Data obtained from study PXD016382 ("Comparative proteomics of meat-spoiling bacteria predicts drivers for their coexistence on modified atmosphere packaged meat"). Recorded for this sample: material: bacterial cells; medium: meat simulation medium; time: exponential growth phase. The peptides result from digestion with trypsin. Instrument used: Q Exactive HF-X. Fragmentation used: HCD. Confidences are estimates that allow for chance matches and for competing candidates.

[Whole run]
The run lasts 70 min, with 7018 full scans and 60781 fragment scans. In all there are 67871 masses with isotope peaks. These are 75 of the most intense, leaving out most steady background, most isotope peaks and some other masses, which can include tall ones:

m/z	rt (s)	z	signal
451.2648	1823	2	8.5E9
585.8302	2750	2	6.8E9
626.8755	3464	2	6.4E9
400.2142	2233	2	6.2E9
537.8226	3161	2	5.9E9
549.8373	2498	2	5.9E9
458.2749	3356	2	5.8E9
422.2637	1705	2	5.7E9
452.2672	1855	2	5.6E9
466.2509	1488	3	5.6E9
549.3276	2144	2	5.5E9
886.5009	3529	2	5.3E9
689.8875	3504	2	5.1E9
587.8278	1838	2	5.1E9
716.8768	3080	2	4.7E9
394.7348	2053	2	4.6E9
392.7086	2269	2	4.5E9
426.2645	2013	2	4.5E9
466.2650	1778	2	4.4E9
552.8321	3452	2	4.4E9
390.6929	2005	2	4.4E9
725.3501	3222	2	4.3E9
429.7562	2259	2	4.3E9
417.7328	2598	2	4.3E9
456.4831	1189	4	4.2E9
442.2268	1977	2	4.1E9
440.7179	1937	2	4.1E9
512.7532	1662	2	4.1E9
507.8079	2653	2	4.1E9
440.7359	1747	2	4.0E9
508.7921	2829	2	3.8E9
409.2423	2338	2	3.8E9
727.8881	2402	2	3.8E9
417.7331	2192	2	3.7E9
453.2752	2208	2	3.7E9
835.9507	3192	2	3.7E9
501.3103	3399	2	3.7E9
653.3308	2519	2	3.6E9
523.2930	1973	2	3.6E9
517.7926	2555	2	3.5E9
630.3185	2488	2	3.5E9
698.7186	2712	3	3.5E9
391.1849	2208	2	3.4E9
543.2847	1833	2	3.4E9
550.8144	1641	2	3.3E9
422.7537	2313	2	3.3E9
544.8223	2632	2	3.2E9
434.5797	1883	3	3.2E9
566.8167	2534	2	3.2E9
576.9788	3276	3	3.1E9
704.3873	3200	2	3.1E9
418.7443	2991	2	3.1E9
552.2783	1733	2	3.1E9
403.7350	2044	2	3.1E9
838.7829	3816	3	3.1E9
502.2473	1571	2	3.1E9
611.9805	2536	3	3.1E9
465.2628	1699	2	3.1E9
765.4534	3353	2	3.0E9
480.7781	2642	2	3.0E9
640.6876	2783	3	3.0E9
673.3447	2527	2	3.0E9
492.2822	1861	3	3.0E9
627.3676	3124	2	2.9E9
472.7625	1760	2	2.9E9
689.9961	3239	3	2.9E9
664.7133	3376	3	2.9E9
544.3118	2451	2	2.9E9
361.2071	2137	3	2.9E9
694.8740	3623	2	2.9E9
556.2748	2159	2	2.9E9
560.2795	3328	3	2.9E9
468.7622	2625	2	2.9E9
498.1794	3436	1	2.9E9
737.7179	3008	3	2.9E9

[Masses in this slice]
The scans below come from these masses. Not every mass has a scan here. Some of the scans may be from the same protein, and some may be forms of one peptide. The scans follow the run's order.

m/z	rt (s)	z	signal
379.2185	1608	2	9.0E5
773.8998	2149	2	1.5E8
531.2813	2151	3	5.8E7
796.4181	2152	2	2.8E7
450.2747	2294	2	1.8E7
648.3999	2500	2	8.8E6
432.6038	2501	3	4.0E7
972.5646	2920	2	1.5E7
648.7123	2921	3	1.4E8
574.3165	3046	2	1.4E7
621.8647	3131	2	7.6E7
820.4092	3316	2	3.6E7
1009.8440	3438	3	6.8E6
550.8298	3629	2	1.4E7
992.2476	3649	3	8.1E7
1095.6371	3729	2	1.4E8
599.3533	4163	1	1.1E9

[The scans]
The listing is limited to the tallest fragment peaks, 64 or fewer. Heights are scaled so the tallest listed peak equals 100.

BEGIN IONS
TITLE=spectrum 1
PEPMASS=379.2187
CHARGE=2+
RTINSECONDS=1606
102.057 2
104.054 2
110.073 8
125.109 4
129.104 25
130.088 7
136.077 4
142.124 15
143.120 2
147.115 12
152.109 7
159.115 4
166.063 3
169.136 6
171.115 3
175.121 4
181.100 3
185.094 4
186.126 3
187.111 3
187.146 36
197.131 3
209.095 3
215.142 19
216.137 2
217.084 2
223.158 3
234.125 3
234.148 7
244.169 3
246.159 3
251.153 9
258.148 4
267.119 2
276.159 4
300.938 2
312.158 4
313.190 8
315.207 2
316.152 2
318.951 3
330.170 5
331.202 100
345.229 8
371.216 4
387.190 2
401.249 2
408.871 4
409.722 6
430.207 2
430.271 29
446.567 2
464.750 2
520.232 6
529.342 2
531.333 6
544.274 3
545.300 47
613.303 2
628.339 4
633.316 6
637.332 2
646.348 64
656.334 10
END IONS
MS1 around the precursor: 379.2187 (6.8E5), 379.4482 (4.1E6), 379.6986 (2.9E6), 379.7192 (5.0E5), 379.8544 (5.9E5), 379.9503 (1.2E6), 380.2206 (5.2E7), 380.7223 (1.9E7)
Candidate: EPSVVAR
Assignment confidence: toss-up
Source protein: Cell shape-determining protein MreB (mreB, A0AB35FY89), if the peptide is right
Peak annotations:
175.121 → y1 +R
246.159 → y2 +A
345.229 → y3 +V
531.333 → y5 +SV
209.095 → b2-H2O
102.057 → a1

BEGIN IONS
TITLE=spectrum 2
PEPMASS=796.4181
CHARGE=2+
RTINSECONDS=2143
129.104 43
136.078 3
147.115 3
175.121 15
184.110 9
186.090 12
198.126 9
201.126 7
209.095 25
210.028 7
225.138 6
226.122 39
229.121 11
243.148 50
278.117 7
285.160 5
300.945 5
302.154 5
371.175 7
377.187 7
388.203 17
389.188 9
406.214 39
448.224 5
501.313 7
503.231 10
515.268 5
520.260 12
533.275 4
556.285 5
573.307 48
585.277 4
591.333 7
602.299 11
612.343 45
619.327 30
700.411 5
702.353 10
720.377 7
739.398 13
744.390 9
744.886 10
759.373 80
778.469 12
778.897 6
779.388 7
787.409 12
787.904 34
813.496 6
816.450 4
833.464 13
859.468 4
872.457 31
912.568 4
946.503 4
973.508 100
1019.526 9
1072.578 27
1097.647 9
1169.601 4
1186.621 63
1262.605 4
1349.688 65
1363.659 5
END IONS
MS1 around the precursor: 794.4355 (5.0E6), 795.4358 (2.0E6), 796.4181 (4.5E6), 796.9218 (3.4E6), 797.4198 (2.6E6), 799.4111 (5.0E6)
Candidate: NKYNVTIGEPTAER
Assignment confidence: near certain
Source protein: Cell shape-determining protein MreB (mreB, A0AB35FY89)
Peak annotations:
175.121 → y1 +R
573.307 → y5
702.353 → y6 +E
759.373 → y7 +G
872.457 → y8 +I
973.508 → y9 +T
1072.578 → y10 +V
1186.621 → y11 +N
1349.688 → y12 +Y
739.398 → y13++ +K
243.148 → b2 +NK
406.214 → b3 +Y
520.260 → b4 +N
619.327 → b5 +V
720.377 → b6 +T
833.464 → b7 +I
1019.526 → b9 +GE
556.285 → y5-NH3
1169.601 → y11-NH3
225.138 → b2-H2O
226.122 → b2-NH3
388.203 → b3-H2O
389.188 → b3-NH3
503.231 → b4-NH3
602.299 → b5-NH3
591.333 → a5
787.409 → p-H2O++
787.904 → p-NH3++
201.126 → internal-VT
278.117 → internal-YN
377.187 → internal-YNV
136.078 → immonium Y

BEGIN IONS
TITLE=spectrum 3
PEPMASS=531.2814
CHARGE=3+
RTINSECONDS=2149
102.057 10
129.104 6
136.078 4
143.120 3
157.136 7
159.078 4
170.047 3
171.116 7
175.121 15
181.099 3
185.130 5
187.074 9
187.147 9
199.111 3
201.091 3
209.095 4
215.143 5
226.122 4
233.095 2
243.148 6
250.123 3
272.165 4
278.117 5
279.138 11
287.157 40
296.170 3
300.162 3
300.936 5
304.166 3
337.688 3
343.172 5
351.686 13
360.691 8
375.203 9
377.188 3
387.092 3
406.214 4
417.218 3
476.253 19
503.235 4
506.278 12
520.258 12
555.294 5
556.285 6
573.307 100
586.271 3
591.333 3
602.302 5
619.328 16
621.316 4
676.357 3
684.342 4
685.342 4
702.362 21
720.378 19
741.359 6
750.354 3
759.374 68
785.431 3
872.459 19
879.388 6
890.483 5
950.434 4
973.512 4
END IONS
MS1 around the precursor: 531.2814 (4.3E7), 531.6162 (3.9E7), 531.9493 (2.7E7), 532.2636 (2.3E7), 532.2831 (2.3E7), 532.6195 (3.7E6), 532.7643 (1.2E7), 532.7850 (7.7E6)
The same neutral mass as scan 2, in a different charge state and at about the same time. The peaks in common include that scan's b4, b5, b6, y1, y5, y7, y8 and y9.
Candidate: NKYNVTIGEPTAER
Assignment confidence: near certain
Source protein: Cell shape-determining protein MreB (mreB, A0AB35FY89)
Peak annotations:
175.121 → y1 +R
304.166 → y2 +E
375.203 → y3 +A
476.253 → y4 +T
573.307 → y5 +P
287.157 → y5++
759.374 → y7 +GE
872.459 → y8 +I
973.512 → y9 +T
243.148 → b2 +NK
406.214 → b3 +Y
520.258 → b4 +N
619.328 → b5 +V
720.378 → b6 +T
360.691 → b6++
890.483 → b8 +IG
555.294 → y5-H2O
556.285 → y5-NH3
684.342 → y6-H2O
741.359 → y7-H2O
226.122 → b2-NH3
503.235 → b4-NH3
602.302 → b5-NH3
702.362 → b6-H2O
351.686 → b6-H2O++
591.333 → a5
143.120 → internal-IG-CO
159.078 → internal-GE-CO
171.116 → internal-IG
181.099 → internal-PT-H2O
187.074 → internal-GE
187.147 → internal-TI-CO
199.111 → internal-PT
201.091 → internal-AE
215.143 → internal-TI
250.123 → internal-YN-CO
272.165 → internal-TIG
278.117 → internal-YN
300.162 → internal-IGE
377.188 → internal-YNV
102.057 → immonium E
136.078 → immonium Y

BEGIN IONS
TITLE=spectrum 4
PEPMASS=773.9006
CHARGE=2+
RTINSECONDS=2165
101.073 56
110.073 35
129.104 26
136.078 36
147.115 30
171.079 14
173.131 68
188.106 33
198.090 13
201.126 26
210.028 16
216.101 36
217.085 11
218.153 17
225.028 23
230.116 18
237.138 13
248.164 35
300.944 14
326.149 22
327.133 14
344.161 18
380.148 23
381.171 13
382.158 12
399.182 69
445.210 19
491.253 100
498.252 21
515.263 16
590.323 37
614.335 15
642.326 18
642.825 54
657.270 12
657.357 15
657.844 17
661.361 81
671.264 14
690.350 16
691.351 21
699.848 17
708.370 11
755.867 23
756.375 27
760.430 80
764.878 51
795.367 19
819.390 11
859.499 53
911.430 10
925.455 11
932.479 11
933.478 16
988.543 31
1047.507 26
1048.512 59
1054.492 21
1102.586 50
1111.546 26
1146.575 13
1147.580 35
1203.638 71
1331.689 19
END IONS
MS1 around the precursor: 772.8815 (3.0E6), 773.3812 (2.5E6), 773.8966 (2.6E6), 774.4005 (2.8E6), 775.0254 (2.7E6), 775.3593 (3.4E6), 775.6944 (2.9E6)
Candidate: NTQTNEVVAVGSEAK
Assignment confidence: near certain
Source protein: Cell shape-determining protein MreB (mreB, A0AB35FY89)
Peak annotations:
147.115 → y1 +K
218.153 → y2 +A
491.253 → y5 +GSE
590.323 → y6 +V
661.361 → y7 +A
760.430 → y8 +V
859.499 → y9 +V
988.543 → y10 +E
1102.586 → y11 +N
1203.638 → y12 +T
1331.689 → y13 +Q
216.101 → b2 +NT
344.161 → b3 +Q
445.210 → b4 +T
129.104 → y1-H2O
201.126 → y2-NH3
657.844 → y13-NH3++
708.370 → y14-NH3++
198.090 → b2-H2O
326.149 → b3-H2O
327.133 → b3-NH3
188.106 → a2
217.085 → internal-SE
230.116 → internal-TQ
101.073 → immonium Q
Probable co-eluting peptide: FNHVDLEGGDNVTK [z=2] - y2 248.164, b3 399.182, b4 498.252, y7 690.350, y8 819.390, y9 932.479, y10 1047.507, y11 1146.575

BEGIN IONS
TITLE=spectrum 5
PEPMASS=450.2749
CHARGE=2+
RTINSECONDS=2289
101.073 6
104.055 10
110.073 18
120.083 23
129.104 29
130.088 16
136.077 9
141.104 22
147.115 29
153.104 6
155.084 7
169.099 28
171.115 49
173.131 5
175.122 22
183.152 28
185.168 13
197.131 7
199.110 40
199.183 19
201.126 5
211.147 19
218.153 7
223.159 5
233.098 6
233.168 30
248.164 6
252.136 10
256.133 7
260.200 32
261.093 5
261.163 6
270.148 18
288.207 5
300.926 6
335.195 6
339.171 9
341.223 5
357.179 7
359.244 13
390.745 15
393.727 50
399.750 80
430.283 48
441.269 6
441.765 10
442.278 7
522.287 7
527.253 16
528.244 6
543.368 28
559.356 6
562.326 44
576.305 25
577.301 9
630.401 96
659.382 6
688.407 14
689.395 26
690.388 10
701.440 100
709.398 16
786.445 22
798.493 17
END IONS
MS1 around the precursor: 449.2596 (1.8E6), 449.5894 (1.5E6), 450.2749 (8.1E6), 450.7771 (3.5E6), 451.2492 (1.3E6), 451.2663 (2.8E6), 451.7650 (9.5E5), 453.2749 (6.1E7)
Candidate: TPASIAAIR
Assignment confidence: near certain
Source protein: Cell shape-determining protein MreB (mreB, A0AB35FY89)
Peak annotations:
175.122 → y1 +R
288.207 → y2 +I
359.244 → y3 +A
430.283 → y4 +A
543.368 → y5 +I
630.401 → y6 +S
701.440 → y7 +A
798.493 → y8 +P
399.750 → y8++
199.110 → b2 +TP
270.148 → b3 +A
357.179 → b4 +S
390.745 → y8-H2O++
252.136 → b3-H2O
339.171 → b4-H2O
171.115 → a2
441.269 → p-H2O++
441.765 → p-NH3++
141.104 → internal-PA-CO
169.099 → internal-PA
173.131 → internal-SI-CO
201.126 → internal-SI
256.133 → internal-PAS

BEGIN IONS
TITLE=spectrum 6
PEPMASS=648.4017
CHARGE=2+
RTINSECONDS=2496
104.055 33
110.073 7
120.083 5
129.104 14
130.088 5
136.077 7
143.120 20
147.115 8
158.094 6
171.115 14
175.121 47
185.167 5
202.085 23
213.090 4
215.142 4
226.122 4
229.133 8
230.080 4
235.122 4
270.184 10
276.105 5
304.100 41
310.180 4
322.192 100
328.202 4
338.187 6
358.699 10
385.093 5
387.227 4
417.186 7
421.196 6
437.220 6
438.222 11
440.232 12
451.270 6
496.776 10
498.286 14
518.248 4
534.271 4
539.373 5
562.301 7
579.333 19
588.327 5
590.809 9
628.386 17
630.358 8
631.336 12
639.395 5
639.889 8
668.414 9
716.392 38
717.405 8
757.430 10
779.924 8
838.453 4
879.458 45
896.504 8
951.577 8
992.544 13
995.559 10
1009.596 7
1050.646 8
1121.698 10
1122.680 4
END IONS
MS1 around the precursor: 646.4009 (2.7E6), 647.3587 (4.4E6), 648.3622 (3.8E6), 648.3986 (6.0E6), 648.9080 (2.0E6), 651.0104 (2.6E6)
Candidate: GIVLREPSVVAR
Assignment confidence: near certain
Source protein: Cell shape-determining protein MreB (mreB, A0AB35FY89)
Peak annotations:
175.121 → y1 +R
628.386 → y6
757.430 → y7 +E
171.115 → b2 +GI
270.184 → b3 +V
539.373 → b5 +LR
668.414 → b6 +E
951.577 → b9 +PSV
1050.646 → b10 +V
158.094 → y1-NH3
229.133 → y2-NH3
328.202 → y3-NH3
896.504 → y8-NH3
1009.596 → y9-NH3
143.120 → a2
639.395 → p-H2O++
639.889 → p-NH3++

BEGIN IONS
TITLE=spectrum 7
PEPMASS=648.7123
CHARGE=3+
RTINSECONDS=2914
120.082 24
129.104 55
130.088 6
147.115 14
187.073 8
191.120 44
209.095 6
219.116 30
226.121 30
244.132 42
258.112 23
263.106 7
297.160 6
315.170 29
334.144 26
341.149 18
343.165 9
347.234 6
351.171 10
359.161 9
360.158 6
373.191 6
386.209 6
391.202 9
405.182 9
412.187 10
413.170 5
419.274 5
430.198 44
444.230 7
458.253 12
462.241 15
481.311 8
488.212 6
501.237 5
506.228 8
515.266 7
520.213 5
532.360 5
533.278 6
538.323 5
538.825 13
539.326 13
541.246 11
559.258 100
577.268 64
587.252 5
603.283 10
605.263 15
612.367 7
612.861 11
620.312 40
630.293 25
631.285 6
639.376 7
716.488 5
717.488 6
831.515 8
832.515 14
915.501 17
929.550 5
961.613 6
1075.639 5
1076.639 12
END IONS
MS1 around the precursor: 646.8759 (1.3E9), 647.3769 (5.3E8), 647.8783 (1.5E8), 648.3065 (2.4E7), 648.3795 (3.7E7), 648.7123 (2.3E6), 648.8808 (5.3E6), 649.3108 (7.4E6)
Candidate: IGKPYVTIGVPSGVTAVER selected as M+1
Assignment confidence: long shot
Source protein: Cell shape-determining protein MreB (mreB, A0AB35FY89), if the peptide is right
Peak annotations:
915.501 → y9
458.253 → y9++
929.550 → b9
386.209 → y3-NH3

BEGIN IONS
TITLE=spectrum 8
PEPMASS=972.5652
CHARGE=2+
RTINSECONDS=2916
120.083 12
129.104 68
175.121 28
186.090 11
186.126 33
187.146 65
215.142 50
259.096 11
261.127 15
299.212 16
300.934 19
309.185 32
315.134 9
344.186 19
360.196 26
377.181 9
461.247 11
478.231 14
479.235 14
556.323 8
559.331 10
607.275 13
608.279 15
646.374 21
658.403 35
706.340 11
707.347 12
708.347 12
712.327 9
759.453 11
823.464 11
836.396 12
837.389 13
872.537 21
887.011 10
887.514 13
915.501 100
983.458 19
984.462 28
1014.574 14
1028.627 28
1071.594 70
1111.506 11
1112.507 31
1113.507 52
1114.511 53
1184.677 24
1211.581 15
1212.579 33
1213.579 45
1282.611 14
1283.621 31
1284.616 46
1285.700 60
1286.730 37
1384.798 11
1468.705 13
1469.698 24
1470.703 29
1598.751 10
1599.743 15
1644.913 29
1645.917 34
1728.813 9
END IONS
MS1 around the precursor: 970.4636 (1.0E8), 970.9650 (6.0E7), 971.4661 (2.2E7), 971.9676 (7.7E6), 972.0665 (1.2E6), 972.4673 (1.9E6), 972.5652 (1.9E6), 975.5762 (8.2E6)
Candidate: IGKPYVTIGVPSGVTAVER selected as M+1
Assignment confidence: near certain
Source protein: Cell shape-determining protein MreB (mreB, A0AB35FY89)
Peak annotations:
175.121 → y1 +R
915.501 → y9
1014.574 → y10 +V
1071.594 → y11 +G
1184.677 → y12 +I
1384.798 → y14 +VT
1644.913 → y16 +PY
887.011 → y17++ +K
299.212 → b3 +IGK
559.331 → b5 +PY
658.403 → b6 +V
759.453 → b7 +T
872.537 → b8 +I
1028.627 → b10 +GV
360.196 → internal-PYV
461.247 → internal-PYVT
887.514 → y17++ M+1
1645.917 → y16 M+1

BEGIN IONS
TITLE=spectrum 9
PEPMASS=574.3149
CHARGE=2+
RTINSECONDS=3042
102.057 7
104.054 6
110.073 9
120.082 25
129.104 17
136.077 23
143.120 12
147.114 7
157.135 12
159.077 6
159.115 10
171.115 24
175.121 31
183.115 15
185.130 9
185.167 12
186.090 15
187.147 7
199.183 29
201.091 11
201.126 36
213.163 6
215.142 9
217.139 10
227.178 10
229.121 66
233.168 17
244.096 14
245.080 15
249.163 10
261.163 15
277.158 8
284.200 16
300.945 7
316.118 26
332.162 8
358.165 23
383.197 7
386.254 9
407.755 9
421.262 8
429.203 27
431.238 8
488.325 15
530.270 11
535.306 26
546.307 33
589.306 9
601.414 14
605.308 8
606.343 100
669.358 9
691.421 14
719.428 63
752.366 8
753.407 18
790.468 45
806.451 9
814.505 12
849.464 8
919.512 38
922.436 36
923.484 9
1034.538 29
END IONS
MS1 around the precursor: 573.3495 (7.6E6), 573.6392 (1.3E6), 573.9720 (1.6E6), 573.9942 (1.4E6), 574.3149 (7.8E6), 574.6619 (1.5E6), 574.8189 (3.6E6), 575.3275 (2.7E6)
Candidate: LDEAIANFVR
Assignment confidence: near certain
Source protein: Cell shape-determining protein MreB (mreB, A0AB35FY89)
Peak annotations:
175.121 → y1 +R
421.262 → y3 +FV
535.306 → y4 +N
606.343 → y5 +A
719.428 → y6 +I
790.468 → y7 +A
919.512 → y8 +E
1034.538 → y9 +D
229.121 → b2 +LD
358.165 → b3 +E
429.203 → b4 +A
201.126 → a2
157.135 → internal-AI-CO
185.130 → internal-AI
186.090 → internal-AN
201.091 → internal-EA
245.080 → internal-DE
316.118 → internal-DEA
102.057 → immonium E
120.082 → immonium F

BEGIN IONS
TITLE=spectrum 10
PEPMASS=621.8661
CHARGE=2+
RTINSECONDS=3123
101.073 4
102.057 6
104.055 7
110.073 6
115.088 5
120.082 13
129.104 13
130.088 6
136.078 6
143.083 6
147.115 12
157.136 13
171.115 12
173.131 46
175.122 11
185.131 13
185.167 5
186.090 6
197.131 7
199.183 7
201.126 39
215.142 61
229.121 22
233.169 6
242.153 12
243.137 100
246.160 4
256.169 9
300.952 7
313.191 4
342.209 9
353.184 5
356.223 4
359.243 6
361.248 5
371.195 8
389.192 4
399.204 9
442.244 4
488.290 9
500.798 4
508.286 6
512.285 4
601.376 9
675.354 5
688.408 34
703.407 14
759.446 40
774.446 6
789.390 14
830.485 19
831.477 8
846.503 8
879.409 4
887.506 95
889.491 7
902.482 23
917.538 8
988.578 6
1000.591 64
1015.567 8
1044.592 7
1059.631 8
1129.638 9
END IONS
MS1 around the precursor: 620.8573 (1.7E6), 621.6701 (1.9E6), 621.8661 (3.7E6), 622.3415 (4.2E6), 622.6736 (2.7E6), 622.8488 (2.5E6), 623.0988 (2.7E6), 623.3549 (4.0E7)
Candidate: IEIGAASLELAR
Assignment confidence: near certain
Source protein: Cell shape-determining protein MreB (mreB, A0AB35FY89)
Peak annotations:
175.122 → y1 +R
246.160 → y2 +A
359.243 → y3 +L
488.290 → y4 +E
601.376 → y5 +L
688.408 → y6 +S
759.446 → y7 +A
830.485 → y8 +A
887.506 → y9 +G
1000.591 → y10 +I
500.798 → y10++
1129.638 → y11 +E
243.137 → b2 +IE
356.223 → b3 +I
215.142 → a2
115.088 → internal-AA-CO
143.083 → internal-AA
157.136 → internal-LA-CO
171.115 → internal-IG
173.131 → internal-SL-CO
185.131 → internal-LA
201.126 → internal-SL
242.153 → internal-IGA
313.191 → internal-IGAA
371.195 → internal-EIGA
102.057 → immonium E
Probable co-eluting peptide: DLILNYLHDK [z=2] - y1 147.115, b2 229.121, b3 342.209, y3 399.204, y5 675.354, y7 902.482, y8 1015.567

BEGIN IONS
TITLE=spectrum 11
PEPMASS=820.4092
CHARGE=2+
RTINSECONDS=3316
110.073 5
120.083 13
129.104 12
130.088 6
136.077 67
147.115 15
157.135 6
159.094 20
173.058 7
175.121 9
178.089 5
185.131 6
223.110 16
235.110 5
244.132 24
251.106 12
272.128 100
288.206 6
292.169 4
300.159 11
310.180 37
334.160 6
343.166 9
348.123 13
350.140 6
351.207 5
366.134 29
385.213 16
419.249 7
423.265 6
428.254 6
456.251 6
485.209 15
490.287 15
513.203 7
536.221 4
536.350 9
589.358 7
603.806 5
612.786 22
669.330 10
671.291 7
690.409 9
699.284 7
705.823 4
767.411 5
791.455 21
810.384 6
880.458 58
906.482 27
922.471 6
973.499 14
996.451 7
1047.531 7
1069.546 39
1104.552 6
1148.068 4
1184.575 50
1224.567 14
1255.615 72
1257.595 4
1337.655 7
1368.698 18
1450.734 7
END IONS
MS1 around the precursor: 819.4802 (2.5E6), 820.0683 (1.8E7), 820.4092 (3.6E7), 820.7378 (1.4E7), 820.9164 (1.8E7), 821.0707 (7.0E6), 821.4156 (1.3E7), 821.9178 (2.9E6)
Candidate: DGVIADYDTTVAMIR
Assignment confidence: very likely
Source protein: Cell shape-determining protein MreB (mreB, A0AB35FY89)
Peak annotations:
175.121 → y1 +R
288.206 → y2 +I
419.249 → y3 +M
490.287 → y4 +A
589.358 → y5 +V
690.409 → y6 +T
791.455 → y7 +T
906.482 → y8 +D
1069.546 → y9 +Y
1184.575 → y10 +D
1255.615 → y11 +A
1368.698 → y12 +I
173.058 → b2 +DG
272.128 → b3 +V
385.213 → b4 +I
456.251 → b5 +A
1450.734 → y13-NH3
244.132 → a3
428.254 → a5
157.135 → internal-IA-CO
185.131 → internal-IA
300.159 → internal-IAD
350.140 → internal-ADY
136.077 → immonium Y

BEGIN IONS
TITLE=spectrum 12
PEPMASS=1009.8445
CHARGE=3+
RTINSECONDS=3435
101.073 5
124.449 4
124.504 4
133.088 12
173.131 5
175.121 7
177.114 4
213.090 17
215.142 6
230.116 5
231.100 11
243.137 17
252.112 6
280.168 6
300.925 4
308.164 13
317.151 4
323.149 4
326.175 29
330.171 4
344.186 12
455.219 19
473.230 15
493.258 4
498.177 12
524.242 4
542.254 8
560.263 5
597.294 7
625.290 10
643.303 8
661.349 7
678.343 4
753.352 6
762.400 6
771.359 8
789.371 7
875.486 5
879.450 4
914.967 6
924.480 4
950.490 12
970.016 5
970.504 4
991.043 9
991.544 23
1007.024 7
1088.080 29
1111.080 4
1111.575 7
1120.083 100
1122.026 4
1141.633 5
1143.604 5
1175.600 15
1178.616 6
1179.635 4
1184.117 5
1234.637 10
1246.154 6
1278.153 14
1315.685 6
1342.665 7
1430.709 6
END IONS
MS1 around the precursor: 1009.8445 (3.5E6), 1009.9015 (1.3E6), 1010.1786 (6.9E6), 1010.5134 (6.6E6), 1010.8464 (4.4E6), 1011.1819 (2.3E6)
Candidate: ETLESTQPELAADVIDHGM[Oxidation]VLTGGGAMLR
Assignment confidence: near certain
Source protein: Cell shape-determining protein MreB (mreB, A0AB35FY89)
Peak annotations:
175.121 → y1 +R
661.349 → y7
762.400 → y8 +T
875.486 → y9 +L
1178.616 → y12 +GM[Oxidation]V
1315.685 → y13 +H
1430.709 → y14 +D
879.450 → y17++ +DVI
914.967 → y18++ +A
950.490 → y19++ +A
1007.024 → y20++ +L
1120.083 → y22++ +PE
1184.117 → y23++ +Q
1234.637 → y24++ +T
1278.153 → y25++ +S
1342.665 → y26++ +E
231.100 → b2 +ET
344.186 → b3 +L
473.230 → b4 +E
560.263 → b5 +S
789.371 → b7 +TQ
1088.080 → y22-CH4SO++
1111.080 → y22-H2O++
1111.575 → y22-NH3++
1175.600 → y23-NH3++
1246.154 → y25-CH4SO++
213.090 → b2-H2O
326.175 → b3-H2O
455.219 → b4-H2O
542.254 → b5-H2O
643.303 → b6-H2O
771.359 → b7-H2O
215.142 → internal-TL
230.116 → internal-TQ
243.137 → internal-LE
317.151 → internal-STQ
330.171 → internal-LES
597.294 → internal-PELAAD
101.073 → immonium Q

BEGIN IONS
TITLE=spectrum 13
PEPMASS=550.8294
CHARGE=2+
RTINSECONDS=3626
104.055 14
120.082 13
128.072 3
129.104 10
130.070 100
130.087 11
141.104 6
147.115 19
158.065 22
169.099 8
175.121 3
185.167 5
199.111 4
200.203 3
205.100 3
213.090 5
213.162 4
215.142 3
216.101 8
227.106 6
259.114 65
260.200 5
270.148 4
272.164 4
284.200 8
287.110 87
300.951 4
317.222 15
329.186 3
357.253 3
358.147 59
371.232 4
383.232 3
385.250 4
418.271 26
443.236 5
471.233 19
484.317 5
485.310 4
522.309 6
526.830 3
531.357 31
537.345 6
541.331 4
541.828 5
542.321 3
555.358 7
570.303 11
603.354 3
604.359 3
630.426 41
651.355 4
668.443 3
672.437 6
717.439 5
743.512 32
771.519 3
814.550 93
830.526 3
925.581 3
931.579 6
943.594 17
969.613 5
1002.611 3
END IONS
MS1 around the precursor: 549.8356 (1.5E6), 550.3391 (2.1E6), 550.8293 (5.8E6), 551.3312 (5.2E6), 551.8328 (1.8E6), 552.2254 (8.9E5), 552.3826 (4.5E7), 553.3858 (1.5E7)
Candidate: VIASLAELER
Assignment confidence: long shot
Source protein: Resolvase/invertase-type recombinase catalytic domain-containing protein (BTBSAS_50011, A0A2X0QMH8, Brochothrix thermosphacta), if the peptide is right
Peak annotations:
175.121 → y1 +R
213.162 → b2 +VI
284.200 → b3 +A
371.232 → b4 +S
484.317 → b5 +L
555.358 → b6 +A
537.345 → b6-H2O
185.167 → a2
541.828 → p-H2O++
542.321 → p-NH3++

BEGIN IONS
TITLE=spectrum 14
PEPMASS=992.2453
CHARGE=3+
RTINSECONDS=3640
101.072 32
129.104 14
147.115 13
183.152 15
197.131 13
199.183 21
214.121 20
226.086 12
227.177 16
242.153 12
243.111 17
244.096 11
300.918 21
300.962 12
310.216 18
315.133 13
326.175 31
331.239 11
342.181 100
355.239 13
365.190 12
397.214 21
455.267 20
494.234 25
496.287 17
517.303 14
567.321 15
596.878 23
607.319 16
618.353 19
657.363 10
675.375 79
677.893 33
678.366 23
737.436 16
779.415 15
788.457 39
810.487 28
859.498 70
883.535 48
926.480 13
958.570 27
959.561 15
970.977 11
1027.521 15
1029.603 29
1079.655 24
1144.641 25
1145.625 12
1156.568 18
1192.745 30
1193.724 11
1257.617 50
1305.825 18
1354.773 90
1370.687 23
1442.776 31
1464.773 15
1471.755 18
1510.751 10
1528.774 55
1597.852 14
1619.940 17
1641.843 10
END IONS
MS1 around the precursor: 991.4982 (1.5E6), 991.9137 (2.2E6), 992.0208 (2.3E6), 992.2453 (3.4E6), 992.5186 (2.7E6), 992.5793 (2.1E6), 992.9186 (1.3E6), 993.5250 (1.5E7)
Candidate: IIQEATKVPVLIANEPLDAVAIGTGEALK selected as M+1
Assignment confidence: near certain
Source protein: Cell shape-determining protein MreB (mreB, A0AB35FY89)
Peak annotations:
147.115 → y1 +K
331.239 → y3 +AL
517.303 → y5 +GE
618.353 → y6 +T
675.375 → y7 +G
788.457 → y8 +I
859.498 → y9 +A
958.570 → y10 +V
1029.603 → y11 +A
1144.641 → y12 +D
1354.773 → y14 +PL
677.893 → y14++
1597.852 → y16 +NE
227.177 → b2 +II
355.239 → b3 +Q
883.535 → b8
1079.655 → b10 +PV
1192.745 → b11 +L
596.878 → b11++
1305.825 → b12 +I
1619.940 → b15 +ANE
810.487 → b15++
129.104 → y1-H2O
657.363 → y7-H2O
737.436 → b14-NH3++
199.183 → a2
197.131 → internal-VP
226.086 → internal-NE-H2O
242.153 → internal-IQ
244.096 → internal-NE
310.216 → internal-PVL
315.133 → internal-ANE
326.175 → internal-PLD
397.214 → internal-PLDA
567.321 → internal-PLDAVA
101.072 → immonium Q

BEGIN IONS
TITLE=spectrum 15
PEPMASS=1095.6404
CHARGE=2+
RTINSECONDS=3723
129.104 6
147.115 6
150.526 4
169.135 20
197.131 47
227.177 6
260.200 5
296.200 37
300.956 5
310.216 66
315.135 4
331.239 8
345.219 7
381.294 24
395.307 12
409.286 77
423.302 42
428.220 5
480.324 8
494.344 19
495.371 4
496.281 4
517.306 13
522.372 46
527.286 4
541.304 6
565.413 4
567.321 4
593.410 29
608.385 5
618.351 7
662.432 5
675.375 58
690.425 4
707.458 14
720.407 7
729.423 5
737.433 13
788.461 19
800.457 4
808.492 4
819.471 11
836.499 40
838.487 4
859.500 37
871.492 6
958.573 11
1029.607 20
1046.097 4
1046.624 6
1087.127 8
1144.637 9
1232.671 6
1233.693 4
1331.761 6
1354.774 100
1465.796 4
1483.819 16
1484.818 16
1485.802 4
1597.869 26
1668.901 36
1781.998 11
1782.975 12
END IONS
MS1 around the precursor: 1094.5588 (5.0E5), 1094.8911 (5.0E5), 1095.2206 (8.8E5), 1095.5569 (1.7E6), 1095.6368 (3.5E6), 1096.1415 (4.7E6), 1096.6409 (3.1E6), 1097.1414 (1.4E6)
Candidate: VPVLIANEPLDAVAIGTGEALK
Assignment confidence: near certain
Source protein: Cell shape-determining protein MreB (mreB, A0AB35FY89)
Peak annotations:
147.115 → y1 +K
260.200 → y2 +L
331.239 → y3 +A
517.306 → y5 +GE
618.351 → y6 +T
675.375 → y7 +G
788.461 → y8 +I
859.500 → y9 +A
958.573 → y10 +V
1029.607 → y11 +A
1144.637 → y12 +D
1354.774 → y14 +PL
1483.819 → y15 +E
1597.869 → y16 +N
1668.901 → y17 +A
1781.998 → y18 +I
1046.097 → y21++ +PVL
197.131 → b2 +VP
296.200 → b3 +V
409.286 → b4 +L
522.372 → b5 +I
593.410 → b6 +A
707.458 → b7 +N
836.499 → b8 +E
129.104 → y1-H2O
1465.796 → y15-H2O
690.425 → b7-NH3
819.471 → b8-NH3
169.135 → a2
381.294 → a4
565.413 → a6
1087.127 → p-NH3++
227.177 → internal-LI
310.216 → internal-PVL
315.135 → internal-ANE
423.302 → internal-PVLI
428.220 → internal-IANE
494.344 → internal-PVLIA
496.281 → internal-PLDAV
567.321 → internal-PLDAVA
608.385 → internal-PVLIAN
1484.818 → y15 M+1

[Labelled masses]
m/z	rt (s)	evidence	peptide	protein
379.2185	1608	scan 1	EPSVVAR (only a guess)	mreB, if the peptide is right
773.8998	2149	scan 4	NTQTNEVVAVGSEAK	mreB
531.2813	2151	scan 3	NKYNVTIGEPTAER	mreB
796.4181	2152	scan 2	NKYNVTIGEPTAER	mreB
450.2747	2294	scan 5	TPASIAAIR	mreB
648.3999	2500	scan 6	GIVLREPSVVAR	mreB
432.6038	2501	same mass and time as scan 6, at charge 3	GIVLREPSVVAR	mreB
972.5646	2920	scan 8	IGKPYVTIGVPSGVTAVER selected as M+1	mreB
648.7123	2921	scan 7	IGKPYVTIGVPSGVTAVER selected as M+1 (only a guess)	mreB, if the peptide is right
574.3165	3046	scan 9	LDEAIANFVR	mreB
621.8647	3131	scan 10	IEIGAASLELAR	mreB
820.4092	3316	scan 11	DGVIADYDTTVAMIR	mreB
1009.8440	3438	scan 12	ETLESTQPELAADVIDHGM[Oxidation]VLTGGGAMLR	mreB
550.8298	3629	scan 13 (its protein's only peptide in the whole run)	VIASLAELER (only a guess)	Resolvase/invertase-type recombinase catalytic domain-containing protein (A0A2X0QMH8), if the peptide is right (rests on one peptide)
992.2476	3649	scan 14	IIQEATKVPVLIANEPLDAVAIGTGEALK selected as M+1	mreB
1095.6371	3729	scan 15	VPVLIANEPLDAVAIGTGEALK	mreB
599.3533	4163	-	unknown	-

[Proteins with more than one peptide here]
- Scans 2, 3, 4, 5, 6, 8, 9, 10, 11, 12, 14 and 15: 11 peptides of Cell shape-determining protein MreB (mreB, A0AB35FY89). These scans cover residues 27-53, 59-67, 71-85, 96-114, 185-208, 211-222, 266-294 and 299-327 of its 335 residues. Scans 1 and 7 may belong here too.